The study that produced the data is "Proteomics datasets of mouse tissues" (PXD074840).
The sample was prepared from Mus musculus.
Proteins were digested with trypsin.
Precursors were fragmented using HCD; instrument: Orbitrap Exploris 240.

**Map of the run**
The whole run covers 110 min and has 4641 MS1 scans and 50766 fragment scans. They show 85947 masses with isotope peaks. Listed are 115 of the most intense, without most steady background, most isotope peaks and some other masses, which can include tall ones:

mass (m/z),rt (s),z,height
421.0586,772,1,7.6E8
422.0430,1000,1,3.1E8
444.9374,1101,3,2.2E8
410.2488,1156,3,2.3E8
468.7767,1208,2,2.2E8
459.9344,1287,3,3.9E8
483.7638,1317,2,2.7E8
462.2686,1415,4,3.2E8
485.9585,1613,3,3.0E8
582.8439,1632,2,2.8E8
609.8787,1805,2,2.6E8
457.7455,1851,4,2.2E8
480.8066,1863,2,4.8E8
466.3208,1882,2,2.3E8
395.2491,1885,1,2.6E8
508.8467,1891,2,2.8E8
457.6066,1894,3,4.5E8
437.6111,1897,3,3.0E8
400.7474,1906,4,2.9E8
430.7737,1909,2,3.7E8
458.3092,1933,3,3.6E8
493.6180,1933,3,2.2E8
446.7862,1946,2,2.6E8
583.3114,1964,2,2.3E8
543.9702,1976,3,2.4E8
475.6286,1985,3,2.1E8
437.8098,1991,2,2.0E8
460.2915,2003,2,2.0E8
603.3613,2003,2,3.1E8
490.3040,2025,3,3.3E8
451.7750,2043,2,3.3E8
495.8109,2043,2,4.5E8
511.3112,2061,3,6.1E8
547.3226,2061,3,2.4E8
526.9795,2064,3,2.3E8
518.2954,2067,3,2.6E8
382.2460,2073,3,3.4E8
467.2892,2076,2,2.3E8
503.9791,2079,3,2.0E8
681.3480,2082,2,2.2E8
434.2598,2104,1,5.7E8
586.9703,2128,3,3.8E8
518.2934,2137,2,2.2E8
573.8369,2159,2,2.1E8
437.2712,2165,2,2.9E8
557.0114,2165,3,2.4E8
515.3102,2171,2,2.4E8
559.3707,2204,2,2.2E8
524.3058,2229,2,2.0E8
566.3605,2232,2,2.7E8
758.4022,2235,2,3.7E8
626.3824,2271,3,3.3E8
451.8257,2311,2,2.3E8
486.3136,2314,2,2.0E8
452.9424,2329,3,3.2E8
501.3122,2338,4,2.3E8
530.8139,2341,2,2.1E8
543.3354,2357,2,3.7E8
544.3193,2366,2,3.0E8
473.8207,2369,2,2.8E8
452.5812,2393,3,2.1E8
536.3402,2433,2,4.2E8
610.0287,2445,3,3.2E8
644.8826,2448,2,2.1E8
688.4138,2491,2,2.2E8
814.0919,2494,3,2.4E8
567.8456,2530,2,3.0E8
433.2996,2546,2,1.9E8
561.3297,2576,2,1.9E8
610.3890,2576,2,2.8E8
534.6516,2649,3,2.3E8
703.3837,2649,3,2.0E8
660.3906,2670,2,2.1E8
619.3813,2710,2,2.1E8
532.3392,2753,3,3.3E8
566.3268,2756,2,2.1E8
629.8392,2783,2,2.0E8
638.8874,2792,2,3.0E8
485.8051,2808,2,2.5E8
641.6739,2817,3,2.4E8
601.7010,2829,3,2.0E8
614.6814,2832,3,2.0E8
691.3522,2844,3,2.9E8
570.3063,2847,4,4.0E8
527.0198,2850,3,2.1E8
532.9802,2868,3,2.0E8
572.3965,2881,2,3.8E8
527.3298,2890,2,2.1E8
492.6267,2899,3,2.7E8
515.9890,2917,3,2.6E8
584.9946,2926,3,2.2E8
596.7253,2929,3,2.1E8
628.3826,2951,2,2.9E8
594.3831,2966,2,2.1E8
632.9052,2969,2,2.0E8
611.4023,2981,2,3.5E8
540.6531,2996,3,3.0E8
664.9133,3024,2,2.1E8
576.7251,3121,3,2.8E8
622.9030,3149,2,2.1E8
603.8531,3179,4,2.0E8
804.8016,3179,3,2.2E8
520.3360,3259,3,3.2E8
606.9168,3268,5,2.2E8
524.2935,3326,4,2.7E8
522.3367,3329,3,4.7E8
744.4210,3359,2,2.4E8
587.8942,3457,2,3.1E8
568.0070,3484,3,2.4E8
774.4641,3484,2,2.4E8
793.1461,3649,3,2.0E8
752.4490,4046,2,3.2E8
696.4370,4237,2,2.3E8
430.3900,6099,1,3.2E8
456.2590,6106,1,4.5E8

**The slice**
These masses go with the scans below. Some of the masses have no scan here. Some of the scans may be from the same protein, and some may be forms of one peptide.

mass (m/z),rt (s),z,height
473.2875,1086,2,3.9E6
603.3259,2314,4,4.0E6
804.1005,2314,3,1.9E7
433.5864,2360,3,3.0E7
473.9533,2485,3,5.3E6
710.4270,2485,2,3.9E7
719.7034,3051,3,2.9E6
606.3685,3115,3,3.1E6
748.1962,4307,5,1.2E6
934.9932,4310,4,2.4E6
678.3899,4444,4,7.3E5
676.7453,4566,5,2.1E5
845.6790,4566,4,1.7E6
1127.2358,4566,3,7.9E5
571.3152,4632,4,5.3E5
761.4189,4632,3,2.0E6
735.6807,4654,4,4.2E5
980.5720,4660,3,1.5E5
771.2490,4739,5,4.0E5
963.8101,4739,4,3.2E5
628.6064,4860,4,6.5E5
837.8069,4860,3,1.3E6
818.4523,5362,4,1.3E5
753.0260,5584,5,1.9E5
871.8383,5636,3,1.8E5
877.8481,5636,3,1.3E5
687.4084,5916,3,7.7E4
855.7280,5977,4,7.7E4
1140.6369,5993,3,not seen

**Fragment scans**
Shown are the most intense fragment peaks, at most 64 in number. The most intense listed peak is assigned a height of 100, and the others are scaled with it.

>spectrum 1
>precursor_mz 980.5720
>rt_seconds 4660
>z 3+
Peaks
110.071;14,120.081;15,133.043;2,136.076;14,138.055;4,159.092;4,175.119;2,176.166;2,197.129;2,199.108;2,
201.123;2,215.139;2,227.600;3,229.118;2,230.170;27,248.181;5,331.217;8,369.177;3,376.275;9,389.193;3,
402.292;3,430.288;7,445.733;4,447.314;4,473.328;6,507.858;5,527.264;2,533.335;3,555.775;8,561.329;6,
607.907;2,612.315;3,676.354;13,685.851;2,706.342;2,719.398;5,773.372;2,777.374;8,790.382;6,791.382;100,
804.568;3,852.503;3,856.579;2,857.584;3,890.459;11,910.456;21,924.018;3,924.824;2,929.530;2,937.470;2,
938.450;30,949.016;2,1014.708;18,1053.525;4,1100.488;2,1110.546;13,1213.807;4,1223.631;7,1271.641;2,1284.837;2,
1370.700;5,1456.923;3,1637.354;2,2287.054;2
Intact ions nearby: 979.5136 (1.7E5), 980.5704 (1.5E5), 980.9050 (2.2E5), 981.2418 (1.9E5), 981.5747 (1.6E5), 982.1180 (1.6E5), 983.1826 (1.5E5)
Fragment ions:
* 376.275 = y1 +K[TMT6plex]
* 447.314 = y2 +A
* 804.568 = y3 +K[TMT6plex]
* 1014.708 = y5 +PL
* 507.858 = y5++
* 1213.807 = y7 +AQ
* 1284.837 = y8 +A
* 1456.923 = y10 +TA
* 706.342 = b6
* 777.374 = b7 +A
* 890.459 = b8 +L
* 1053.525 = b9 +Y
* 1110.546 = b10 +G
* 1223.631 = b11 +L
* 1370.700 = b12 +F
* 430.288 = y2-NH3
* 120.081 = F immonium
* 136.076 = Y immonium
* 230.170 = tag ion
Assignment: [TMT6plex]-MGGSSGALYGLFLTAAAQPLK[TMT6plex]AK[TMT6plex]
Chance of being right: 99%
Other possibilities: none
From: Triokinase/FMN cyclase (Tkfc, Q8VC30)

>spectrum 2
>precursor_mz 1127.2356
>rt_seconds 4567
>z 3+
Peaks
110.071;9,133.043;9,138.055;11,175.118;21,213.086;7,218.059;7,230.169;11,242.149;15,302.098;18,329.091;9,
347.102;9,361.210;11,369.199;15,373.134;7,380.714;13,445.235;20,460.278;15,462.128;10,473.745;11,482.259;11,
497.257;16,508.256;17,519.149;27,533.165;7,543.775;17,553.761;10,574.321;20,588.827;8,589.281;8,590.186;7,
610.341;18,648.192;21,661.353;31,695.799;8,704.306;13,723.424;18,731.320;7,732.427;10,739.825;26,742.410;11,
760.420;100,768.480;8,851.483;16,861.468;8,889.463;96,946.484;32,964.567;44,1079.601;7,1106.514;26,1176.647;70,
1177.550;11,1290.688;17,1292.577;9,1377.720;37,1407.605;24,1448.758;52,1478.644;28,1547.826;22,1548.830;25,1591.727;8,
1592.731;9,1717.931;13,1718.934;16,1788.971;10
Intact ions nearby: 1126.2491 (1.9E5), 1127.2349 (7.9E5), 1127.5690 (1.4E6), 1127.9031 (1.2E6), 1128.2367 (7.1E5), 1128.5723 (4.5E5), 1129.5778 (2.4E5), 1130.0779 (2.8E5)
Fragment ions:
* 175.118 = y1 +R
* 369.199 = y3 +GH
* 497.257 = y4 +Q
* 610.341 = y5 +L
* 723.424 = y6 +L
* 851.483 = y7 +Q
* 964.567 = y8 +L
* 1079.601 = y9 +D
* 1176.647 = y10 +P
* 588.827 = y10++
* 1290.688 = y11 +N
* 1377.720 = y12 +S
* 1448.758 = y13 +A
* 1547.826 = y14 +V
* 1717.931 = y16 +GL
* 1788.971 = y17 +A
* 361.210 = b1 +[TMT6plex]-M
* 460.278 = b2 +V
* 574.321 = b3 +N
* 661.353 = b4 +S
* 760.420 = b5 +V
* 889.463 = b6 +E
* 946.484 = b7 +G
* 1106.514 = b8 +C[Carbamidomethyl]
* 1177.550 = b9 +A
* 1292.577 = b10 +D
* 1407.605 = b11 +D
* 1478.644 = b12 +A
* 1591.727 = b13 +L
* 742.410 = b5-H2O
* 732.427 = a5
* 861.468 = a6
* 213.086 = PD internal
* 218.059 = GC[Carbamidomethyl] internal
* 242.149 = LQ internal
* 302.098 = ADD internal
* 329.091 = EGC[Carbamidomethyl]-H2O internal
* 347.102 = EGC[Carbamidomethyl] internal
* 373.134 = ADDA internal
* 462.128 = C[Carbamidomethyl]ADD internal
* 110.071 = H immonium
* 133.043 = C(cam) immonium
* 230.169 = tag ion
* 1548.830 = y14 isotope
* 1592.731 = b13 isotope
* 1718.934 = y16 isotope
Assignment: [TMT6plex]-MVNSVEGC[Carbamidomethyl]ADDALAGLVASNPDLQLLQGHR
Chance of being right: 99%
Other possibilities: none
From: Triokinase/FMN cyclase (Tkfc, Q8VC30)

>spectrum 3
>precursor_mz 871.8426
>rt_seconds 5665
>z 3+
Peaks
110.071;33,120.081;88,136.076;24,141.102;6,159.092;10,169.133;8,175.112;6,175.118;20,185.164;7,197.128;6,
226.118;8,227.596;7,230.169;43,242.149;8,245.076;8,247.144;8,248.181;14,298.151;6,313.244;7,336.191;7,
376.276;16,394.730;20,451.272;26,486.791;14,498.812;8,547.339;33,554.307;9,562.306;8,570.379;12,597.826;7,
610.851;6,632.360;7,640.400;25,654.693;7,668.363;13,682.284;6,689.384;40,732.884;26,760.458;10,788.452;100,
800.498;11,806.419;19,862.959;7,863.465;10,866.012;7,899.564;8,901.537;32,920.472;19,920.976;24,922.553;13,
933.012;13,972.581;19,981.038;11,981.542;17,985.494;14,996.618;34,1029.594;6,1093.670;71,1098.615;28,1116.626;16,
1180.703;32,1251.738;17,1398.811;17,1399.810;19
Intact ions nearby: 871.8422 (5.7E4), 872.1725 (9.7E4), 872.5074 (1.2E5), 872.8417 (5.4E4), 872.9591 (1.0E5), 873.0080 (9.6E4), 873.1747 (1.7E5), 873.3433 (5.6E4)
Fragment ions:
* 175.118 = y1 +R
* 800.498 = y8
* 899.564 = y9 +V
* 996.618 = y10 +P
* 498.812 = y10++
* 1093.670 = y11 +P
* 547.339 = y11++
* 1180.703 = y12 +S
* 1251.738 = y13 +A
* 1398.811 = y14 +F
* 632.360 = b4
* 689.384 = b5 +G
* 788.452 = b6 +V
* 901.537 = b7 +I
* 972.581 = b8 +A
* 1029.594 = b9 +G
* 1116.626 = b10 +S
* 1098.615 = b10-H2O
* 760.458 = a6
* 169.133 = PV-CO internal
* 197.128 = PV internal
* 242.149 = IAG internal
* 247.144 = VF internal
* 120.081 = F immonium
* 230.169 = tag ion
* 1399.810 = y14 isotope
Assignment: [TMT6plex]-GMLTGVIAGSVFASPPVGSILAAIR
Chance of being right: 90%
Other possibilities: none
From: Triokinase/FMN cyclase (Tkfc, Q8VC30)

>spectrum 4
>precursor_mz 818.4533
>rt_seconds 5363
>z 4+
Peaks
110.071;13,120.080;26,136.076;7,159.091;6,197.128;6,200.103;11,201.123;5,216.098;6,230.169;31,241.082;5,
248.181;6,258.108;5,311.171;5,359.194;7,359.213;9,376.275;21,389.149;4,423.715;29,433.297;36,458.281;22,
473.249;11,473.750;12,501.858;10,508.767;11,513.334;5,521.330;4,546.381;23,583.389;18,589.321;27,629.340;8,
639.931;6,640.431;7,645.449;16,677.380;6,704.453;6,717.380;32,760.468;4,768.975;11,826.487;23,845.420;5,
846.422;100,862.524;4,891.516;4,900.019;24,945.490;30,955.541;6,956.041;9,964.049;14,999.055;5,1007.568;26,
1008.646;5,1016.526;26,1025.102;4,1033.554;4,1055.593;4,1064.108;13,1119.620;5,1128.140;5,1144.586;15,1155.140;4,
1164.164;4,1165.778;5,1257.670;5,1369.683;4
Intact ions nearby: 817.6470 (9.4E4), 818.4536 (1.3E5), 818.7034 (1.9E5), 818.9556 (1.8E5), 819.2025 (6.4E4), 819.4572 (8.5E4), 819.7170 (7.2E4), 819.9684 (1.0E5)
Fragment ions:
* 376.275 = y1 +K[TMT6plex]
* 433.297 = y2 +G
* 546.381 = y3 +I
* 645.449 = y4 +V
* 501.858 = y5++ +K[TMT6plex]
* 1165.778 = y6 +Y
* 583.389 = y6++
* 639.931 = y7++ +L
* 704.453 = y8++ +E
* 768.975 = y9++ +E
* 826.487 = y10++ +D
* 900.019 = y11++ +F
* 964.049 = y12++ +Q
* 1007.568 = y13++ +S
* 1064.108 = y14++ +L
* 1128.140 = y15++ +Q
* 359.213 = b1 +[TMT6plex]-E
* 458.281 = b2 +V
* 589.321 = b3 +M
* 717.380 = b4 +Q
* 846.422 = b5 +E
* 945.490 = b6 +V
* 1016.526 = b7 +A
* 1144.586 = b8 +Q
* 1257.670 = b9 +L
* 891.516 = y11-NH3++
* 955.541 = y12-NH3++
* 999.055 = y13-NH3++
* 1055.593 = y14-NH3++
* 1119.620 = y15-NH3++
* 1155.140 = y16-NH3++
* 200.103 = AQ internal
* 201.123 = LS internal
* 216.098 = SQ internal
* 258.108 = QE internal
* 389.149 = MQE internal
* 521.330 = YK[TMT6plex] internal
* 120.080 = F immonium
* 136.076 = Y immonium
* 230.169 = tag ion
* 640.431 = y7++ isotope
* 956.041 = y12-NH3++ isotope
Assignment: [TMT6plex]-EVMQEVAQLSQFDEELYK[TMT6plex]VIGK[TMT6plex]
Chance of being right: 99%
Other possibilities: none
From: Serine--tRNA ligase, cytoplasmic (Sars1, P26638)

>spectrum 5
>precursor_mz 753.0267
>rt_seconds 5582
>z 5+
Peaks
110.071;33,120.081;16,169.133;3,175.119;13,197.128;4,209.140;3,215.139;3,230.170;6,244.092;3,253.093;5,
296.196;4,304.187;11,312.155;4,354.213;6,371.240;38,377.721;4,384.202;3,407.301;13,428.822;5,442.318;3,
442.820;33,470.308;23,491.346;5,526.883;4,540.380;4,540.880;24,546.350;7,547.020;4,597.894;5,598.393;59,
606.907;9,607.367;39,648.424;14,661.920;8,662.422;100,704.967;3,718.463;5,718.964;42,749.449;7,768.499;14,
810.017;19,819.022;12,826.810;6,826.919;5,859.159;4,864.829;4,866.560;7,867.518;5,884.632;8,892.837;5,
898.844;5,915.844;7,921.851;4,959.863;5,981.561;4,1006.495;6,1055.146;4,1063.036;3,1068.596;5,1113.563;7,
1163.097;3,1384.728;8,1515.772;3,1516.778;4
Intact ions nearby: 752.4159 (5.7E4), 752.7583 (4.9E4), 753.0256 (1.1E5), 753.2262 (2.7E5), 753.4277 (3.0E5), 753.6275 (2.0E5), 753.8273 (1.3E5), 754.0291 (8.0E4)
Fragment ions:
* 175.119 = y1 +R
* 371.240 = y3 +PV
* 470.308 = y4 +V
* 607.367 = y5 +H
* 304.187 = y5++
* 377.721 = y6++ +F
* 867.518 = y7 +I
* 981.561 = y8 +N
* 1068.596 = y9 +S
* 1384.728 = y12 +TNT
* 1515.772 = y13 +M
* 826.919 = y14++ +H
* 1006.495 = y17++ +MLD
* 1063.036 = y18++ +L
* 1113.563 = y19++ +T
* 1163.097 = y20++ +V
* 407.301 = b3++ +[TMT6plex]-IK[TMT6plex]I
* 884.632 = b4 +A
* 442.820 = b4++
* 491.346 = b5++ +P
* 540.880 = b6++ +V
* 598.393 = b7++ +D
* 662.422 = b8++ +Q
* 718.964 = b9++ +I
* 768.499 = b10++ +V
* 819.022 = b11++ +T
* 1055.146 = b15++
* 749.449 = b16+++ +H
* 826.810 = b18+++ +MT
* 864.829 = b19+++ +N
* 354.213 = y3-NH3
* 810.017 = b11-H2O++
* 866.560 = b12-H2O++
* 169.133 = PV-CO internal
* 197.128 = PV internal
* 215.139 = TL internal
* 244.092 = DQ internal
* 253.093 = DH internal
* 296.196 = VPV internal
* 312.155 = PVD internal
* 384.202 = FHV internal
* 110.071 = H immonium
* 120.081 = F immonium
* 230.170 = tag ion
* 1516.778 = y13 isotope
Assignment: [TMT6plex]-IK[TMT6plex]IAPVDQIVTLMLDHMTNTSNIFHVPVR
Chance of being right: 99%
Other possibilities: none
From: Triokinase/FMN cyclase (Tkfc, Q8VC30)

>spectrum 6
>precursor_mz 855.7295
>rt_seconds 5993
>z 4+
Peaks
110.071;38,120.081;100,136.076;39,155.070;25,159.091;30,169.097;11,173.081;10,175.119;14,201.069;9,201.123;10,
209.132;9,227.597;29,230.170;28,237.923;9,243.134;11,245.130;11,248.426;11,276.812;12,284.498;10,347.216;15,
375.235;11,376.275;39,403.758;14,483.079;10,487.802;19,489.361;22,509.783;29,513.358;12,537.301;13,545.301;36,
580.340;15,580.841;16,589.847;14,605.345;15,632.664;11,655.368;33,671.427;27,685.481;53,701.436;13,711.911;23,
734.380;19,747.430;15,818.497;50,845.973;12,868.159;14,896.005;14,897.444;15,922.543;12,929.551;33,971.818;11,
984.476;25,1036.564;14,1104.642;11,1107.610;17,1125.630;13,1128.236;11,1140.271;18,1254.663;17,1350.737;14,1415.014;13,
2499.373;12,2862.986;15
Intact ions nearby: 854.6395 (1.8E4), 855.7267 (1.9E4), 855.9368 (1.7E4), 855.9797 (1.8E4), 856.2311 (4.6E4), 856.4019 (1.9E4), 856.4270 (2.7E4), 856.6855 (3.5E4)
Fragment ions:
* 376.275 = y1 +K[TMT6plex]
* 489.361 = y2 +L
* 685.481 = y4 +PV
* 929.551 = y6 +DE
* 513.358 = b3 +[TMT6plex]-ALV
* 671.427 = b5 +GT
* 818.497 = b6 +F
* 1036.564 = b8 +MS
* 1107.610 = b9 +A
* 120.081 = F immonium
* 230.170 = tag ion
Assignment: [TMT6plex]-ALVGTFMSALEMPGVSLTLMLVDEPVLK[TMT6plex]
Chance of being right: 90%
Other possibilities: none
From: Triokinase/FMN cyclase (Tkfc, Q8VC30)

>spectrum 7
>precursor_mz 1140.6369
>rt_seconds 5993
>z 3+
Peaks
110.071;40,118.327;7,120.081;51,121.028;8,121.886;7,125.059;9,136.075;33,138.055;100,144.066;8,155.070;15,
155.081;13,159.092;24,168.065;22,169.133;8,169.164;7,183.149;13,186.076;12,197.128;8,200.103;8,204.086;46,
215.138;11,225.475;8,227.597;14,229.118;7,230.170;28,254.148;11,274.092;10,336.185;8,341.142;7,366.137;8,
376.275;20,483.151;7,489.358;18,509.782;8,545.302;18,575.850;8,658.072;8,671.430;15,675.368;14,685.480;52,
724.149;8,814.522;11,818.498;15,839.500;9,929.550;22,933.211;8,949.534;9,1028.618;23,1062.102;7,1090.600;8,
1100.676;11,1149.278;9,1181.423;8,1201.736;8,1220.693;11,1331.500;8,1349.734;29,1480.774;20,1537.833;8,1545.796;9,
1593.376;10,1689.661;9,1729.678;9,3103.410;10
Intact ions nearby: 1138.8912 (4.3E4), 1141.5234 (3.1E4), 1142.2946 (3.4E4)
The same neutral mass as scan 6, in a different charge state and at about the same time. Shared peaks include scan 6's b5, b6, y1, y2, y4 and y6.
Fragment ions:
* 376.275 = y1 +K[TMT6plex]
* 489.358 = y2 +L
* 685.480 = y4 +PV
* 814.522 = y5 +E
* 929.550 = y6 +D
* 1028.618 = y7 +V
* 671.430 = b5
* 818.498 = b6 +F
* 949.534 = b7 +M
* 1220.693 = b10 +SAL
* 1349.734 = b11 +E
* 1480.774 = b12 +M
* 254.148 = PGV internal
* 120.081 = F immonium
* 230.170 = tag ion
Assignment: [TMT6plex]-ALVGTFMSALEMPGVSLTLMLVDEPVLK[TMT6plex]
Chance of being right: 90%
Other possibilities: none
From: Triokinase/FMN cyclase (Tkfc, Q8VC30)

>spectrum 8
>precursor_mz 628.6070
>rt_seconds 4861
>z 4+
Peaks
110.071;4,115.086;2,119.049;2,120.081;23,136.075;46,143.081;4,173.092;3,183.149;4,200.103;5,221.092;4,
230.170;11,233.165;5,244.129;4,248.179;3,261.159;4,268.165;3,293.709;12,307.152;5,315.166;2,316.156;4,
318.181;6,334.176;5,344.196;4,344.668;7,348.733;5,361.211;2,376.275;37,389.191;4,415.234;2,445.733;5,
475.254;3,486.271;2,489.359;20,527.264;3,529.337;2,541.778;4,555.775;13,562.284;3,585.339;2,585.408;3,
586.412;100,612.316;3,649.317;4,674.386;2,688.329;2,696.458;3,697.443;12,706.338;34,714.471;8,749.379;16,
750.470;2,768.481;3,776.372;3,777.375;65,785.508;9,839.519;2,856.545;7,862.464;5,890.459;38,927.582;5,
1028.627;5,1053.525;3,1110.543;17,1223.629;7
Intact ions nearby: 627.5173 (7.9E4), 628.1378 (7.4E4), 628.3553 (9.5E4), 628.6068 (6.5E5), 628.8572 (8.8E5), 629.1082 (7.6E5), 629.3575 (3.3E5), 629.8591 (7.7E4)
Against scan 1, the neutral mass is about 428.30 Da lighter. The peaks in common include that scan's b6, b7, b8, b9, b10, b11 and y1. Shifted by that mass, divided by the ion's charge: scan 1's y5 to 586.412 (y3 here), y5++ to 293.709 (y3++ here), y7 to 785.508 (y5 here), y8 to 856.545 (y6 here), y10 to 1028.627 (y8 here).
Fragment ions:
* 376.275 = y1 +K[TMT6plex]
* 489.359 = y2 +L
* 586.412 = y3 +P
* 293.709 = y3++
* 714.471 = y4 +Q
* 785.508 = y5 +A
* 856.545 = y6 +A
* 927.582 = y7 +A
* 1028.627 = y8 +T
* 361.211 = b1 +[TMT6plex]-M
* 475.254 = b3 +GG
* 562.284 = b4 +S
* 649.317 = b5 +S
* 706.338 = b6 +G
* 777.375 = b7 +A
* 890.459 = b8 +L
* 1053.525 = b9 +Y
* 1110.543 = b10 +G
* 1223.629 = b11 +L
* 696.458 = y4-H2O
* 697.443 = y4-NH3
* 768.481 = y5-NH3
* 839.519 = y6-NH3
* 688.329 = b6-H2O
* 749.379 = a7
* 862.464 = a8
* 115.086 = AA-CO internal
* 143.081 = AA internal
* 173.092 = TA internal
* 200.103 = AQ internal
* 221.092 = YG internal
* 233.165 = LF-CO internal
* 244.129 = TAA internal
* 261.159 = LF internal
* 315.166 = TAAA internal
* 318.181 = GLF internal
* 334.176 = LYG internal
* 120.081 = F immonium
* 136.075 = Y immonium
* 230.170 = tag ion
Assignment: [TMT6plex]-MGGSSGALYGLFLTAAAQPLK[TMT6plex]
Chance of being right: 99%
Other possibilities: none
From: Triokinase/FMN cyclase (Tkfc, Q8VC30)

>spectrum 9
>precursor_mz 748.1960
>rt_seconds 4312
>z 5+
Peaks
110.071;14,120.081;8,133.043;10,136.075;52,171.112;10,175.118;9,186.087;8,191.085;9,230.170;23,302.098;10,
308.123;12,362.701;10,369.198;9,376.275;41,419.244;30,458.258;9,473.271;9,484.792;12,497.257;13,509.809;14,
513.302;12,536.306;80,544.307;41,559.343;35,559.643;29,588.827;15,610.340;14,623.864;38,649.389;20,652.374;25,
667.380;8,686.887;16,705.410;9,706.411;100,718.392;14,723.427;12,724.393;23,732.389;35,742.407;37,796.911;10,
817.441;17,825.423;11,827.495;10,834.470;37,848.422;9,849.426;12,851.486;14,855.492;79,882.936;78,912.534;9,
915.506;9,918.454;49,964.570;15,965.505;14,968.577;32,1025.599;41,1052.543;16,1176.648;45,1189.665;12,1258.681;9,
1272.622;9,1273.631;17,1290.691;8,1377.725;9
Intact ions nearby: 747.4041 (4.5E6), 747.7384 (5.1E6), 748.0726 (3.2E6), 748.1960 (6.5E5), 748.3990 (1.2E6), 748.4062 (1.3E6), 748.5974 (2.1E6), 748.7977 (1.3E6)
Compared with scan 2, this peptide measures about 357.26 Da heavier. The peaks in common include that scan's y5, y6, y7, y8, y10, y10++, y11 and y12.
Fragment ions:
* 175.118 = y1 +R
* 369.198 = y3 +GH
* 497.257 = y4 +Q
* 610.340 = y5 +L
* 723.427 = y6 +L
* 851.486 = y7 +Q
* 964.570 = y8 +L
* 1176.648 = y10 +PD
* 588.827 = y10++
* 1290.691 = y11 +N
* 1377.725 = y12 +S
* 509.809 = b5++
* 559.343 = b6++ +V
* 623.864 = b7++ +E
* 652.374 = b8++ +G
* 732.389 = b9++ +C[Carbamidomethyl]
* 825.423 = b11++ +AD
* 882.936 = b12++ +D
* 918.454 = b13++ +A
* 171.112 = GL internal
* 186.087 = QG internal
* 302.098 = ADD internal
* 110.071 = H immonium
* 133.043 = C(cam) immonium
* 230.170 = tag ion
Assignment: [TMT6plex]-K[TMT6plex]MVNSVEGC[Carbamidomethyl]ADDALAGLVASNPDLQLLQGHR
Chance of being right: 99%
Other possibilities: none
From: Triokinase/FMN cyclase (Tkfc, Q8VC30)
Likely co-fragmented peptide: [TMT6plex]-GWAPTLIGYSMQGLC[Carbamidomethyl]K[TMT6plex] (3+), giving y1 376.275, b2 473.271, y2 536.306, b3 544.307, y3 649.389, y4 706.411, b5 742.407, y5 834.470, b6 855.492, y6 965.505, b7 968.577, b8 1025.599, y7 1052.543, y9 1272.622

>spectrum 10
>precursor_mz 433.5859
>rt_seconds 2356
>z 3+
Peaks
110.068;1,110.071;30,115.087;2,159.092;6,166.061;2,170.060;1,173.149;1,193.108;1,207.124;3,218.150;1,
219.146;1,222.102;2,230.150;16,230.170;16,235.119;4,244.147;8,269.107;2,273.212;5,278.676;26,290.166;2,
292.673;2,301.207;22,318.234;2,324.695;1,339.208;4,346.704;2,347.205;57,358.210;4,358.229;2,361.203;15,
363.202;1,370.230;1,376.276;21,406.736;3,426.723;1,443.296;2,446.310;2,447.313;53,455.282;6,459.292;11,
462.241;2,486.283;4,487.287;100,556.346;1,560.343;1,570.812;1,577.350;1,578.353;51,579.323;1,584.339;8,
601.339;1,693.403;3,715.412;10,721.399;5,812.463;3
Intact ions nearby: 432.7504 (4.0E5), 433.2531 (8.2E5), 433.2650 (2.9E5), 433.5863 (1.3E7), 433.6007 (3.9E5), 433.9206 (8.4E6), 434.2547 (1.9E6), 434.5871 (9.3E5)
Fragment ions:
* 376.276 = y1 +K[TMT6plex]
* 447.313 = y2 +A
* 578.353 = y3 +M
* 715.412 = y4 +H
* 358.210 = y4++
* 812.463 = y5 +P
* 406.736 = y5++
* 301.207 = b1 +[TMT6plex]-A
* 487.287 = b2 +W
* 584.339 = b3 +P
* 721.399 = b4 +H
* 361.203 = b4++
* 426.723 = b5++ +M
* 462.241 = b6++ +A
* 560.343 = y3-H2O
* 273.212 = a1
* 459.292 = a2
* 556.346 = a3
* 693.403 = a4
* 207.124 = PH-CO internal
* 235.119 = PH internal
* 269.107 = HM internal
* 110.071 = H immonium
* 159.092 = W immonium
* 230.170 = tag ion
Assignment: [TMT6plex]-AWPHMAK[TMT6plex]
Chance of being right: 99%
Other possibilities: none
From: Triokinase/FMN cyclase (Tkfc, Q8VC30)

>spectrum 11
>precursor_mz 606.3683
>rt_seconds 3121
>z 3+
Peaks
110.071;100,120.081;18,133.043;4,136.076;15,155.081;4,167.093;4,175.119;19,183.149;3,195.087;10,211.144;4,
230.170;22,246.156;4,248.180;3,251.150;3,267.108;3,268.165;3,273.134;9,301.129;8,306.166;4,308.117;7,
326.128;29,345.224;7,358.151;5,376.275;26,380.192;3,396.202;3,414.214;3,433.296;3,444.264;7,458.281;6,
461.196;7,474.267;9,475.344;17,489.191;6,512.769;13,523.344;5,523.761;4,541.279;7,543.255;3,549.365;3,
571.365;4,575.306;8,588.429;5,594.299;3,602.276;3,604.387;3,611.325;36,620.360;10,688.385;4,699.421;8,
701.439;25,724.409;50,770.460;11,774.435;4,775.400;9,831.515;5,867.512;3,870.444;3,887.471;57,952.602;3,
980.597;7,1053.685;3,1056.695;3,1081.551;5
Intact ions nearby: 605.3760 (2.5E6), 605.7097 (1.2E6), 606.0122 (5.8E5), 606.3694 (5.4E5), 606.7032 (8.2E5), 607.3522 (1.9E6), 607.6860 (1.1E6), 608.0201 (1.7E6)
Fragment ions:
* 376.275 = y1 +K[TMT6plex]
* 475.344 = y2 +V
* 588.429 = y3 +L
* 831.515 = y5 +DQ
* 620.360 = b3 +FK[TMT6plex]D
* 774.435 = b5 +PG
* 444.264 = b6++ +L
* 120.081 = F immonium
* 230.170 = tag ion
Assignment: FK[TMT6plex]DPGLVDQLVK[TMT6plex]
Chance of being right: 80%
Other possibilities: none
From: Serine--tRNA ligase, cytoplasmic (Sars1, P26638), if the peptide is right

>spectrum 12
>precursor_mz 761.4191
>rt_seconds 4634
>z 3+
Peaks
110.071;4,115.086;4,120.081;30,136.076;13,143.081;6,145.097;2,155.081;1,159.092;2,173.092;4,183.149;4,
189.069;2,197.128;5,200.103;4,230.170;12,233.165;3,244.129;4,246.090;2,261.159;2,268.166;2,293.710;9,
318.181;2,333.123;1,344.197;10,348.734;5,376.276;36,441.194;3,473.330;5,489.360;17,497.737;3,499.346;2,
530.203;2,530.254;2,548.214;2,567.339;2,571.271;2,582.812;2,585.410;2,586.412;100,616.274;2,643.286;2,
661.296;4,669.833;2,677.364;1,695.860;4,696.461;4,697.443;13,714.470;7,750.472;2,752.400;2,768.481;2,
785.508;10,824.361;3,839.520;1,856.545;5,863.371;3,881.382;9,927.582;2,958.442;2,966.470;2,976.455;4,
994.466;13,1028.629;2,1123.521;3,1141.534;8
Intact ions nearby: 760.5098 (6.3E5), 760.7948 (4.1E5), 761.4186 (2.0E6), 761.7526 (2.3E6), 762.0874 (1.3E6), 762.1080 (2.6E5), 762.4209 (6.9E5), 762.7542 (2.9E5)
Compared with scan 8, this peptide measures about 229.16 Da lighter. Recurring here: scan 8's y2, y3, y3++, y4, y5, y6, y7 and y8. Moved by the same mass: scan 8's b3 to 246.090, b4 to 333.123, b7 to 548.214, b8 to 661.296, b9 to 824.361.
Fragment ions:
* 376.276 = y1 +K[TMT6plex]
* 489.360 = y2 +L
* 586.412 = y3 +P
* 293.710 = y3++
* 714.470 = y4 +Q
* 785.508 = y5 +A
* 856.545 = y6 +A
* 927.582 = y7 +A
* 1028.629 = y8 +T
* 189.069 = b2 +MG
* 246.090 = b3 +G
* 333.123 = b4 +S
* 548.214 = b7 +SGA
* 661.296 = b8 +L
* 824.361 = b9 +Y
* 881.382 = b10 +G
* 994.466 = b11 +L
* 1141.534 = b12 +F
* 696.461 = y4-H2O
* 697.443 = y4-NH3
* 768.481 = y5-NH3
* 839.520 = y6-NH3
* 530.203 = b7-H2O
* 643.286 = b8-H2O
* 863.371 = b10-H2O
* 976.455 = b11-H2O
* 1123.521 = b12-H2O
* 966.470 = a11
* 115.086 = AA-CO internal
* 143.081 = AA internal
* 145.097 = TA-CO internal
* 155.081 = TA-H2O internal
* 173.092 = TA internal
* 200.103 = AQ internal
* 233.165 = LF-CO internal
* 244.129 = TAA internal
* 261.159 = LF internal
* 318.181 = GLF internal
* 120.081 = F immonium
* 136.076 = Y immonium
* 230.170 = tag ion
Assignment: MGGSSGALYGLFLTAAAQPLK[TMT6plex]
Chance of being right: 99%
Other possibilities: none
From: Triokinase/FMN cyclase (Tkfc, Q8VC30)

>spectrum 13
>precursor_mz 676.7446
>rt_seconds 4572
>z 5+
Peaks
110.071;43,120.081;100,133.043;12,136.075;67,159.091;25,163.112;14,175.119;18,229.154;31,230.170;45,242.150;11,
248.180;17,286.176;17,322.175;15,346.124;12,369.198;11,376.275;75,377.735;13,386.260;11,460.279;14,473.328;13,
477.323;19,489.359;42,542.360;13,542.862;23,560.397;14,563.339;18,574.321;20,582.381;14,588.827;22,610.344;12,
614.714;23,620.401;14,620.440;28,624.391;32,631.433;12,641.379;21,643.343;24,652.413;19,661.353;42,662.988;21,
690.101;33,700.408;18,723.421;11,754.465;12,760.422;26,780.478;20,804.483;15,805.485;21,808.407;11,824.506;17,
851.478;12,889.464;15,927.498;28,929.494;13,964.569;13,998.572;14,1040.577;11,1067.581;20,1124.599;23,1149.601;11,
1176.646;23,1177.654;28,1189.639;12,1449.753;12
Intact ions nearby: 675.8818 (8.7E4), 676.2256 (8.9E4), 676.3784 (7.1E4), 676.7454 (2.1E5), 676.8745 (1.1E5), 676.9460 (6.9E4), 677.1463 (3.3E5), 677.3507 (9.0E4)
Same neutral mass as scan 2, at another charge and at about the same time. Recurring here: that scan's y1, y3, y5, y6, y7, y8, y10 and y10++.
Fragment ions:
* 175.119 = y1 +R
* 369.198 = y3 +GH
* 610.344 = y5 +LQ
* 723.421 = y6 +L
* 851.478 = y7 +Q
* 964.569 = y8 +L
* 1176.646 = y10 +PD
* 588.827 = y10++
* 460.279 = b2 +[TMT6plex]-MV
* 574.321 = b3 +N
* 661.353 = b4 +S
* 760.422 = b5 +V
* 889.464 = b6 +E
* 643.343 = b4-H2O
* 242.150 = LAG internal
* 110.071 = H immonium
* 133.043 = C(cam) immonium
* 230.170 = tag ion
* 1177.654 = y10 isotope
Assignment: [TMT6plex]-MVNSVEGC[Carbamidomethyl]ADDALAGLVASNPDLQLLQGHR
Chance of being right: 90%
Other possibilities: none
From: Triokinase/FMN cyclase (Tkfc, Q8VC30)

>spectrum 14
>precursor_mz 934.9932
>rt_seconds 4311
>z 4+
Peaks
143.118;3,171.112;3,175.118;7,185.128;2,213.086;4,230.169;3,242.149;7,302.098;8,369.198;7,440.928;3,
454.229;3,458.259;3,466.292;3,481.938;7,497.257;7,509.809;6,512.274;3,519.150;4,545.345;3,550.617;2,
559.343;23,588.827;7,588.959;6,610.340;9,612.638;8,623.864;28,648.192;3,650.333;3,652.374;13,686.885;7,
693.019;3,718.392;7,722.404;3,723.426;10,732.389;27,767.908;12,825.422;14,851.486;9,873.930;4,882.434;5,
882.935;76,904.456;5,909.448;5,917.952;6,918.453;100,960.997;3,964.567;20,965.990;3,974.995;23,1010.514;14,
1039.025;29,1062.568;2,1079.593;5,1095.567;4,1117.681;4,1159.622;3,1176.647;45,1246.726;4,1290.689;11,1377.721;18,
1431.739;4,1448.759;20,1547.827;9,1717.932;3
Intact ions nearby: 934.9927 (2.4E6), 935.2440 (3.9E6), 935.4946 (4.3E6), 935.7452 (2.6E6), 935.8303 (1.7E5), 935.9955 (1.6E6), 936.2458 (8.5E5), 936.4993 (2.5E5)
Same neutral mass as scan 9, at another charge and at about the same time. Recurring here: scan 9's y5, y6, y7, y8, y10, y10++, y11 and y12.
Fragment ions:
* 175.118 = y1 +R
* 369.198 = y3 +GH
* 497.257 = y4 +Q
* 610.340 = y5 +L
* 723.426 = y6 +L
* 851.486 = y7 +Q
* 964.567 = y8 +L
* 1079.593 = y9 +D
* 1176.647 = y10 +P
* 588.827 = y10++
* 1290.689 = y11 +N
* 1377.721 = y12 +S
* 1448.759 = y13 +A
* 1547.827 = y14 +V
* 1717.932 = y16 +GL
* 466.292 = b4++
* 509.809 = b5++ +S
* 1117.681 = b6 +V
* 559.343 = b6++
* 1246.726 = b7 +E
* 623.864 = b7++
* 652.374 = b8++ +G
* 732.389 = b9++ +C[Carbamidomethyl]
* 767.908 = b10++ +A
* 825.422 = b11++ +D
* 882.935 = b12++ +D
* 918.453 = b13++ +A
* 974.995 = b14++ +L
* 1010.514 = b15++ +A
* 1039.025 = b16++ +G
* 1095.567 = b17++ +L
* 1062.568 = y9-NH3
* 1159.622 = y10-NH3
* 1431.739 = y13-NH3
* 873.930 = b12-H2O++
* 909.448 = b13-H2O++
* 965.990 = b14-H2O++
* 143.118 = GL-CO internal
* 171.112 = GL internal
* 185.128 = AL internal
* 213.086 = PD internal
* 242.149 = LQ internal
* 302.098 = ADD internal
* 454.229 = PDLQ internal
* 230.169 = tag ion
Assignment: [TMT6plex]-K[TMT6plex]MVNSVEGC[Carbamidomethyl]ADDALAGLVASNPDLQLLQGHR
Chance of being right: 99%
Other possibilities: none
From: Triokinase/FMN cyclase (Tkfc, Q8VC30)

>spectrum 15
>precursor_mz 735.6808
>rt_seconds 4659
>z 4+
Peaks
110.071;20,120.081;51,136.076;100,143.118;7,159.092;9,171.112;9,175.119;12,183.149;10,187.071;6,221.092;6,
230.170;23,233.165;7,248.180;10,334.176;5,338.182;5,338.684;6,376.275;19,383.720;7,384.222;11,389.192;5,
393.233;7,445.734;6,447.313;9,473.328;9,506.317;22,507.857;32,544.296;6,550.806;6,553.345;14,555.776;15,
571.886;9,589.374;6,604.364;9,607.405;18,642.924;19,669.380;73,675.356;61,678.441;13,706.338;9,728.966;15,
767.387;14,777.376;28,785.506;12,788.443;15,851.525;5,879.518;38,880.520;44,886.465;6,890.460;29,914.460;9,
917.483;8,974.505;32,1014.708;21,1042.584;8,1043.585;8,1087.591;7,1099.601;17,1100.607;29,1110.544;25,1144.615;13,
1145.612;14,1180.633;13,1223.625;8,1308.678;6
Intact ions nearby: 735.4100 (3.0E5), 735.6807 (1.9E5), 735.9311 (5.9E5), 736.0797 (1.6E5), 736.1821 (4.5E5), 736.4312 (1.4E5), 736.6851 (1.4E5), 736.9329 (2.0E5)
The same neutral mass as scan 1, at another charge and at about the same time. The peaks in common include that scan's b7, b8, b10, b11, y1, y2, y5 and y5++.
Fragment ions:
* 376.275 = y1 +K[TMT6plex]
* 447.313 = y2 +A
* 1014.708 = y5 +PLK[TMT6plex]
* 507.857 = y5++
* 571.886 = y6++ +Q
* 607.405 = y7++ +A
* 642.924 = y8++ +A
* 678.441 = y9++ +A
* 728.966 = y10++ +T
* 785.506 = y11++ +L
* 706.338 = b6
* 777.376 = b7 +A
* 890.460 = b8 +L
* 1110.544 = b10 +YG
* 1223.625 = b11 +L
* 334.176 = LYG internal
* 120.081 = F immonium
* 136.076 = Y immonium
* 230.170 = tag ion
Assignment: [TMT6plex]-MGGSSGALYGLFLTAAAQPLK[TMT6plex]AK[TMT6plex]
Chance of being right: 99%
Other possibilities: none
From: Triokinase/FMN cyclase (Tkfc, Q8VC30)
Likely co-fragmented peptide: [TMT6plex]-EFFNFLPLSSQDPAPIR (3+), giving y1 175.119, y5 553.345, b4 767.387, b5 914.460, y11 1180.633

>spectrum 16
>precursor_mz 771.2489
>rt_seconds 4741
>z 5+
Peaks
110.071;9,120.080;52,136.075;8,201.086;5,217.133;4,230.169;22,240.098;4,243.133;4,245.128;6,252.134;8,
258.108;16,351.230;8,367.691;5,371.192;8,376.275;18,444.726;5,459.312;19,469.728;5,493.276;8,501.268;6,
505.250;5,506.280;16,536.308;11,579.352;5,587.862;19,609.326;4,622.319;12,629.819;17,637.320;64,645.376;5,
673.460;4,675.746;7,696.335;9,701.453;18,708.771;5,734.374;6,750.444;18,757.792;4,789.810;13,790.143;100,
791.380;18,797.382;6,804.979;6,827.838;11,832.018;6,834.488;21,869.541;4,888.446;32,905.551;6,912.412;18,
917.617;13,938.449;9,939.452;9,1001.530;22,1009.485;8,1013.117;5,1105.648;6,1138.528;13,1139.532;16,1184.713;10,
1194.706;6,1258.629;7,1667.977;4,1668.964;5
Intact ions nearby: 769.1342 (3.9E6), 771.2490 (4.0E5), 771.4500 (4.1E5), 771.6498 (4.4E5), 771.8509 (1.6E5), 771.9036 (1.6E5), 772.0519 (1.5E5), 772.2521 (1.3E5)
Fragment ions:
* 376.275 = y1 +K[TMT6plex]
* 917.617 = y4 +PSK[TMT6plex]
* 459.312 = y4++
* 587.862 = y6++ +QE
* 645.376 = y7++ +D
* 750.444 = y9++ +PI
* 1667.977 = y11 +PA
* 834.488 = y11++
* 1013.117 = y12++ +K[TMT6plex]
* 675.746 = y12+++
* 708.771 = y13+++ +V
* 757.792 = y14+++ +F
* 1184.713 = y15++ +P
* 790.143 = y15+++
* 827.838 = y16+++ +I
* 506.280 = b2 +[TMT6plex]-EF
* 637.320 = b3 +M
* 734.374 = b4 +P
* 888.446 = b6 +PG
* 1001.530 = b7 +L
* 1258.629 = b9 +QE
* 579.352 = y6-NH3++
* 609.326 = a3
* 217.133 = PF-CO internal
* 240.098 = QE-H2O internal
* 243.133 = EL internal
* 245.128 = PF internal
* 252.134 = PPG internal
* 258.108 = QE internal
* 371.192 = LQE internal
* 493.276 = PPGLQ internal
* 622.319 = PPGLQE internal
* 701.453 = PFVK[TMT6plex] internal
* 869.541 = PFVK[TMT6plex]PA internal
* 120.080 = F immonium
* 230.169 = tag ion
Assignment: [TMT6plex]-EFMPPGLQELIPFVK[TMT6plex]PAPIDQEPSK[TMT6plex]K[TMT6plex]
Chance of being right: 99%
Other possibilities: none
From: Serine--tRNA ligase, cytoplasmic (Sars1, P26638)

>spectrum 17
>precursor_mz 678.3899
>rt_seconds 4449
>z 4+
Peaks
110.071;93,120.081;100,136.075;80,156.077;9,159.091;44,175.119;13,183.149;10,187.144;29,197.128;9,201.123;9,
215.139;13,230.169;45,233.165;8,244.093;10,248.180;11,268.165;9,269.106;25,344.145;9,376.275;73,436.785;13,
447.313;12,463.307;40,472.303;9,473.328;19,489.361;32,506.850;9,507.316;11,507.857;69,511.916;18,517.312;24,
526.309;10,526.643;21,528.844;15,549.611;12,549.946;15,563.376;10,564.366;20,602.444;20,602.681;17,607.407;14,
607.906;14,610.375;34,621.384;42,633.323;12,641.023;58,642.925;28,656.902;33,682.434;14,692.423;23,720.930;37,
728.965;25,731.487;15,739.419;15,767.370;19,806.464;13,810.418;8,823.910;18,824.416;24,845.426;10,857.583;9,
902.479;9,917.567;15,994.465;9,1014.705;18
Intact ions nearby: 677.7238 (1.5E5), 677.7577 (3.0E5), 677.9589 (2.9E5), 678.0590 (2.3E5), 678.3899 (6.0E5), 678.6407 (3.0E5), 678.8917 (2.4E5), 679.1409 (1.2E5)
Against scan 15, this peptide measures about 229.16 Da lighter. Recurring here: scan 15's y1, y2, y5, y5++, y7++, y8++ and y10++. Shifted by that mass: scan 15's b11 to 994.465.
Fragment ions:
* 376.275 = y1 +K[TMT6plex]
* 447.313 = y2 +A
* 1014.705 = y5 +PLK[TMT6plex]
* 507.857 = y5++
* 607.407 = y7++ +AQ
* 642.925 = y8++ +A
* 728.965 = y10++ +TA
* 994.465 = b11
* 563.376 = y6-NH3++
* 120.081 = F immonium
* 136.075 = Y immonium
* 230.169 = tag ion
* 607.906 = y7++ isotope
Assignment: MGGSSGALYGLFLTAAAQPLK[TMT6plex]AK[TMT6plex]
Chance of being right: 90%
Other possibilities: none
From: Triokinase/FMN cyclase (Tkfc, Q8VC30)

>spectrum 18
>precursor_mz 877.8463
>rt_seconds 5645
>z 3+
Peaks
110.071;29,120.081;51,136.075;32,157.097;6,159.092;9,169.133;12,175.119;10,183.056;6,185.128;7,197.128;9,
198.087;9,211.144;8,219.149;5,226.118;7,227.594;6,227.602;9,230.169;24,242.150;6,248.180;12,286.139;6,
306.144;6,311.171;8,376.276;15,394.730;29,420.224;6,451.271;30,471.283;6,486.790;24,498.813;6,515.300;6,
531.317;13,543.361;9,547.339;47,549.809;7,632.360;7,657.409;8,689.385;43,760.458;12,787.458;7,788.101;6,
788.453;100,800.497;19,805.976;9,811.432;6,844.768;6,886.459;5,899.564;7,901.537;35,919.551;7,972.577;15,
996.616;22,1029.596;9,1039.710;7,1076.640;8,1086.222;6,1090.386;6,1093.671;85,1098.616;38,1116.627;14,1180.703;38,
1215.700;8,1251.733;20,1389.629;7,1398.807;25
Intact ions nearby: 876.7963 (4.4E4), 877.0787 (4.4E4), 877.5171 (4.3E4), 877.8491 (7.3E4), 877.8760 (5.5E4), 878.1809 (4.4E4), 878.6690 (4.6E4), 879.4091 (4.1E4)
Fragment ions:
* 175.119 = y1 +R
* 543.361 = y5
* 800.497 = y8 +GSI
* 899.564 = y9 +V
* 996.616 = y10 +P
* 498.813 = y10++
* 531.317 = b3 +[TMT6plex]-GML
* 632.360 = b4 +T
* 689.385 = b5 +G
* 788.453 = b6 +V
* 901.537 = b7 +I
* 972.577 = b8 +A
* 1029.596 = b9 +G
* 1116.627 = b10 +S
* 1215.700 = b11 +V
* 1098.616 = b10-H2O
* 760.458 = a6
* 242.150 = IAG internal
* 306.144 = FAS internal
* 120.081 = F immonium
* 230.169 = tag ion
Assignment: [TMT6plex]-GMLTGVIAGSVFASP[Oxidation]PVGSILAAIR selected as M+2
Chance of being right: 90%
Other possibilities: none
From: Triokinase/FMN cyclase (Tkfc, Q8VC30)

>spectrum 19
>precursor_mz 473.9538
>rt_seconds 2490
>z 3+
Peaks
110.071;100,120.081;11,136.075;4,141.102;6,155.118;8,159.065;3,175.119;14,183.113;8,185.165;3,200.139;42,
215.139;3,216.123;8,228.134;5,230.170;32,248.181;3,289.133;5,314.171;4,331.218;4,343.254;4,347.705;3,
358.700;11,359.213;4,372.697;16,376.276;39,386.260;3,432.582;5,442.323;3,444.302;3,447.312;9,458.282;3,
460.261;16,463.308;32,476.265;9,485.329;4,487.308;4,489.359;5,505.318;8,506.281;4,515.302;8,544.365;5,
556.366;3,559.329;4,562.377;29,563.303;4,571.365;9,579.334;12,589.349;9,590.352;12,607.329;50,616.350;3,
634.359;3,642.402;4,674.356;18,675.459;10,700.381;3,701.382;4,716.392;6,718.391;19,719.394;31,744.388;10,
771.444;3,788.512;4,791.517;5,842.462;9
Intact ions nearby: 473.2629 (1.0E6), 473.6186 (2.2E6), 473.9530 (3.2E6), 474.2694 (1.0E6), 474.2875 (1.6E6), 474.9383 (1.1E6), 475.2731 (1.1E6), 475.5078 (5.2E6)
Fragment ions:
* 376.276 = y1 +K[TMT6plex]
* 447.312 = y2 +A
* 343.254 = b1 +[TMT6plex]-L
* 571.365 = b3 +ID
* 642.402 = b4 +A
* 771.444 = b5 +E
* 230.170 = tag ion
Assignment: [TMT6plex]-LIDAETTAK[TMT6plex]
Chance of being right: 90%
Other possibilities: none
From: Triokinase/FMN cyclase (Tkfc, Q8VC30)

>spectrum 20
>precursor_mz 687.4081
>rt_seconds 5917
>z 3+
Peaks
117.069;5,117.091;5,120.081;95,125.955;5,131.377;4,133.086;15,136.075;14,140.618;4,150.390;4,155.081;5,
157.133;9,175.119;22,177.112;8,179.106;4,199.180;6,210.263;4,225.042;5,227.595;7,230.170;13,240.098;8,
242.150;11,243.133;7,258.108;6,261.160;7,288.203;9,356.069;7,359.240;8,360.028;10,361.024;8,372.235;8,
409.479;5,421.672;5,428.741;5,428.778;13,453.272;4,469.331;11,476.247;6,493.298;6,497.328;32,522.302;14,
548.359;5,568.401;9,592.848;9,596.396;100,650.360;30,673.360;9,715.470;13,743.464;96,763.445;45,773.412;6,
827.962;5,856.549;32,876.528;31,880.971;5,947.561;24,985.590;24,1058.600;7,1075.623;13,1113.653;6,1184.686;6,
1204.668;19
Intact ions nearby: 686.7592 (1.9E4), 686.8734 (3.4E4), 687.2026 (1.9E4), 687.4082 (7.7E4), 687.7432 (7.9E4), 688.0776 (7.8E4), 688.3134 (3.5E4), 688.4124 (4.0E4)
Fragment ions:
* 175.119 = y1 +R
* 288.203 = y2 +L
* 359.240 = y3 +A
* 522.302 = y4 +Y
* 650.360 = y5 +Q
* 763.445 = y6 +I
* 876.528 = y7 +L
* 947.561 = y8 +A
* 1075.623 = y9 +Q
* 1204.668 = y10 +E
* 497.328 = b3 +[TMT6plex]-GPL
* 596.396 = b4 +V
* 743.464 = b5 +F
* 856.549 = b6 +L
* 985.590 = b7 +E
* 1113.653 = b8 +Q
* 1184.686 = b9 +A
* 1058.600 = y9-NH3
* 469.331 = a3
* 568.401 = a4
* 715.470 = a5
* 240.098 = EQ-H2O internal
* 242.150 = IQ internal
* 243.133 = LE internal
* 258.108 = EQ internal
* 261.160 = FL internal
* 476.247 = IQYA internal
* 120.081 = F immonium
* 136.075 = Y immonium
* 230.170 = tag ion
Assignment: [TMT6plex]-GPLVFLEQALIQYALR
Chance of being right: 99%
Other possibilities: none
From: Serine--tRNA ligase, cytoplasmic (Sars1, P26638)

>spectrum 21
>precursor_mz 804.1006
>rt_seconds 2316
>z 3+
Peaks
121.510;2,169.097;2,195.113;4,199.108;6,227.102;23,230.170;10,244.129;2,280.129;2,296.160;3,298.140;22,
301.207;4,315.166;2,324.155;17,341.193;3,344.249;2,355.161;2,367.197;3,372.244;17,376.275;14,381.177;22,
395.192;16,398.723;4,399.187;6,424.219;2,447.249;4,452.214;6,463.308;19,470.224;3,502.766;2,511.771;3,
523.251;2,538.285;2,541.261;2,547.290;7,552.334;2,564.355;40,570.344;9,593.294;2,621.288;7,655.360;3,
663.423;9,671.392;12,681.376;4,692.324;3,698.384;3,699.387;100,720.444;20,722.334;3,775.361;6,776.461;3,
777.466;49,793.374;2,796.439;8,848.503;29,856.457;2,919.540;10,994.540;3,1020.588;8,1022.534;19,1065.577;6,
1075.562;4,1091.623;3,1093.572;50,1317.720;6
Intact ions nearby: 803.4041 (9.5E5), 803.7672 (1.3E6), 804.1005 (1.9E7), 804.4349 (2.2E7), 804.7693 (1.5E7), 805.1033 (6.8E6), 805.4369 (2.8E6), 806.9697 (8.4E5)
Fragment ions:
* 376.275 = y1 +K[TMT6plex]
* 463.308 = y2 +S
* 564.355 = y3 +T
* 663.423 = y4 +V
* 720.444 = y5 +G
* 777.466 = y6 +G
* 848.503 = y7 +A
* 919.540 = y8 +A
* 1020.588 = y9 +T
* 1091.623 = y10 +A
* 1317.720 = y12 +PE
* 856.457 = y16++
* 301.207 = b1 +[TMT6plex]-A
* 372.244 = b2 +A
* 570.344 = b4 +PT
* 699.387 = b5 +E
* 796.439 = b6 +P
* 1022.534 = b8 +PE
* 1093.572 = b9 +A
* 552.334 = b4-H2O
* 681.376 = b5-H2O
* 1075.562 = b9-H2O
* 344.249 = a2
* 671.392 = a5
* 994.540 = a8
* 1065.577 = a9
* 169.097 = AP internal
* 195.113 = PP internal
* 199.108 = PT internal
* 227.102 = EP internal
* 244.129 = ATA internal
* 280.129 = PEA-H2O internal
* 298.140 = PEA internal
* 315.166 = ATAA internal
* 324.155 = EPP internal
* 395.192 = PPEA internal
* 399.187 = APTE internal
* 470.224 = PEATA internal
* 541.261 = PEATAA internal
* 621.288 = PPEAPE internal
* 230.170 = tag ion
Assignment: [TMT6plex]-AAPTEPPEAPEATAAGGVTSK[TMT6plex]
Chance of being right: 99%
Other possibilities: none
From: Triokinase/FMN cyclase (Tkfc, Q8VC30)

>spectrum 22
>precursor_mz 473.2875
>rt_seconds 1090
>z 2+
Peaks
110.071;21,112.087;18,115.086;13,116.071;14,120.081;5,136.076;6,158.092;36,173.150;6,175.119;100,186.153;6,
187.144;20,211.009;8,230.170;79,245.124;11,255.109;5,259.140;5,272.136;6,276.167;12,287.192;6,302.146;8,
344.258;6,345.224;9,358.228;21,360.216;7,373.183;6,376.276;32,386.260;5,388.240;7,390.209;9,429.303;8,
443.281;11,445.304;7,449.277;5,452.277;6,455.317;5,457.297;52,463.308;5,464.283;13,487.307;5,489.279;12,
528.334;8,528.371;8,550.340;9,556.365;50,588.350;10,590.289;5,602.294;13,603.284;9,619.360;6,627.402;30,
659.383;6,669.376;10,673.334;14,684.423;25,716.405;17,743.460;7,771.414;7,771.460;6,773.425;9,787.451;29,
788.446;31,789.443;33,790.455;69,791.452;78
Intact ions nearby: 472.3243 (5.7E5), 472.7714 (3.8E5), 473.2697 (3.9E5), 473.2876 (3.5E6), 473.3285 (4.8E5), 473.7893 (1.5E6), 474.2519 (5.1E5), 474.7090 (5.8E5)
Fragment ions:
* 175.119 = y1 +R
* 390.209 = y4 +AGS
* 489.279 = y5 +V
* 588.350 = y6 +V
* 659.383 = y7 +A
* 287.192 = b1 +[TMT6plex]-G
* 358.228 = b2 +A
* 457.297 = b3 +V
* 556.365 = b4 +V
* 627.402 = b5 +A
* 684.423 = b6 +G
* 771.460 = b7 +S
* 158.092 = y1-NH3
* 245.124 = y2-NH3
* 302.146 = y3-NH3
* 373.183 = y4-NH3
* 429.303 = a3
* 528.371 = a4
* 743.460 = a7
* 464.283 = precursor-H2O++
* 112.087 = R-NH3 immonium
* 230.170 = tag ion
Assignment: [TMT6plex]-GAVVAGSR
Chance of being right: 99%
Other possibilities: none
From: Serine--tRNA ligase, cytoplasmic (Sars1, P26638)

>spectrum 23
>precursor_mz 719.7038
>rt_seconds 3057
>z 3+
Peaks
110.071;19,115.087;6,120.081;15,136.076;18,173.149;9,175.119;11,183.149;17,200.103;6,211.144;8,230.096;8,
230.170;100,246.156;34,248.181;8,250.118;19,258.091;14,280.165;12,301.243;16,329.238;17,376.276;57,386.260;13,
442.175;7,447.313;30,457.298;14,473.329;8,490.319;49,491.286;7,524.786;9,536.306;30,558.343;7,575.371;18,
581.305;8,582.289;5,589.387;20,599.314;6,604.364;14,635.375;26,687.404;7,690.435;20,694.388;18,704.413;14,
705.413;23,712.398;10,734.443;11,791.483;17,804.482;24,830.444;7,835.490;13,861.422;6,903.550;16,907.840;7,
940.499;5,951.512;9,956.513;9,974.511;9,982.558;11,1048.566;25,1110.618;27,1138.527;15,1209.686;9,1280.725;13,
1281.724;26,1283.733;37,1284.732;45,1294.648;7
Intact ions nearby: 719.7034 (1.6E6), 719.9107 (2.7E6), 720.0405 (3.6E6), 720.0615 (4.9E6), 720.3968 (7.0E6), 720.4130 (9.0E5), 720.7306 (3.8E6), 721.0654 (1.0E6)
Fragment ions:
* 376.276 = y1 +K[TMT6plex]
* 447.313 = y2 +A
* 575.371 = y3 +Q
* 704.413 = y4 +E
* 940.499 = y15++
* 1138.527 = b10
* 558.343 = y3-NH3
* 250.118 = a2
* 120.081 = F immonium
* 136.076 = Y immonium
* 230.170 = tag ion
Assignment: NYTGDRLNFGLAMEQAK[TMT6plex]
Chance of being right: 90%
Other possibilities: none
From: Triokinase/FMN cyclase (Tkfc, Q8VC30)

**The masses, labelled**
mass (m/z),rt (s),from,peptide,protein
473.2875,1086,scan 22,[TMT6plex]-GAVVAGSR,Sars1
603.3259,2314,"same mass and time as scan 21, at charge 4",[TMT6plex]-AAPTEPPEAPEATAAGGVTSK[TMT6plex],Tkfc
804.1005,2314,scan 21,[TMT6plex]-AAPTEPPEAPEATAAGGVTSK[TMT6plex],Tkfc
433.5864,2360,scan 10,[TMT6plex]-AWPHMAK[TMT6plex],Tkfc
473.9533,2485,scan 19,[TMT6plex]-LIDAETTAK[TMT6plex],Tkfc
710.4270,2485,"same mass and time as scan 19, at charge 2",[TMT6plex]-LIDAETTAK[TMT6plex],Tkfc
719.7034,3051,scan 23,NYTGDRLNFGLAMEQAK[TMT6plex],Tkfc
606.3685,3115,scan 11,FK[TMT6plex]DPGLVDQLVK[TMT6plex] (uncertain),"Sars1, if the peptide is right"
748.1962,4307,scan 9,[TMT6plex]-K[TMT6plex]MVNSVEGC[Carbamidomethyl]ADDALAGLVASNPDLQLLQGHR,Tkfc
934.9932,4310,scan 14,[TMT6plex]-K[TMT6plex]MVNSVEGC[Carbamidomethyl]ADDALAGLVASNPDLQLLQGHR,Tkfc
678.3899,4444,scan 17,MGGSSGALYGLFLTAAAQPLK[TMT6plex]AK[TMT6plex],Tkfc
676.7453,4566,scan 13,[TMT6plex]-MVNSVEGC[Carbamidomethyl]ADDALAGLVASNPDLQLLQGHR,Tkfc
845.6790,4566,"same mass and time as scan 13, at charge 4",[TMT6plex]-MVNSVEGC[Carbamidomethyl]ADDALAGLVASNPDLQLLQGHR,Tkfc
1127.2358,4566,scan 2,[TMT6plex]-MVNSVEGC[Carbamidomethyl]ADDALAGLVASNPDLQLLQGHR,Tkfc
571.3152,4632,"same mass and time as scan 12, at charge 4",MGGSSGALYGLFLTAAAQPLK[TMT6plex],Tkfc
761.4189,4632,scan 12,MGGSSGALYGLFLTAAAQPLK[TMT6plex],Tkfc
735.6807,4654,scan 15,[TMT6plex]-MGGSSGALYGLFLTAAAQPLK[TMT6plex]AK[TMT6plex],Tkfc
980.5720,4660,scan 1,[TMT6plex]-MGGSSGALYGLFLTAAAQPLK[TMT6plex]AK[TMT6plex],Tkfc
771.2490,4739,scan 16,[TMT6plex]-EFMPPGLQELIPFVK[TMT6plex]PAPIDQEPSK[TMT6plex]K[TMT6plex],Sars1
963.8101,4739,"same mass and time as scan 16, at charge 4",[TMT6plex]-EFMPPGLQELIPFVK[TMT6plex]PAPIDQEPSK[TMT6plex]K[TMT6plex],Sars1
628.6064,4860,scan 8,[TMT6plex]-MGGSSGALYGLFLTAAAQPLK[TMT6plex],Tkfc
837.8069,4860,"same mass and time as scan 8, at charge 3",[TMT6plex]-MGGSSGALYGLFLTAAAQPLK[TMT6plex],Tkfc
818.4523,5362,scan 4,[TMT6plex]-EVMQEVAQLSQFDEELYK[TMT6plex]VIGK[TMT6plex],Sars1
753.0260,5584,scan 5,[TMT6plex]-IK[TMT6plex]IAPVDQIVTLMLDHMTNTSNIFHVPVR,Tkfc
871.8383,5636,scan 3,[TMT6plex]-GMLTGVIAGSVFASPPVGSILAAIR,Tkfc
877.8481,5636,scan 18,[TMT6plex]-GMLTGVIAGSVFASP[Oxidation]PVGSILAAIR selected as M+2,Tkfc
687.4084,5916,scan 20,[TMT6plex]-GPLVFLEQALIQYALR,Sars1
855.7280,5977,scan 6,[TMT6plex]-ALVGTFMSALEMPGVSLTLMLVDEPVLK[TMT6plex],Tkfc
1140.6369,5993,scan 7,[TMT6plex]-ALVGTFMSALEMPGVSLTLMLVDEPVLK[TMT6plex],Tkfc

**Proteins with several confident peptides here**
- Scans 1, 2, 3, 5, 6, 7, 8, 9, 10, 12, 13, 14, 15, 17, 18, 19, 21 and 23: 11 peptides of Triokinase/FMN cyclase (Tkfc, Q8VC30). These scans cover residues 5-35, 70-94, 110-126, 229-257, 298-341, 352-372 and 443-465 of its 578 residues.
- Scans 4, 16, 20 and 22: 4 peptides of Serine--tRNA ligase, cytoplasmic (Sars1, P26638). These scans cover residues 185-192, 198-213, 232-253 and 458-483 of its 512 residues. Scan 11 may belong here too.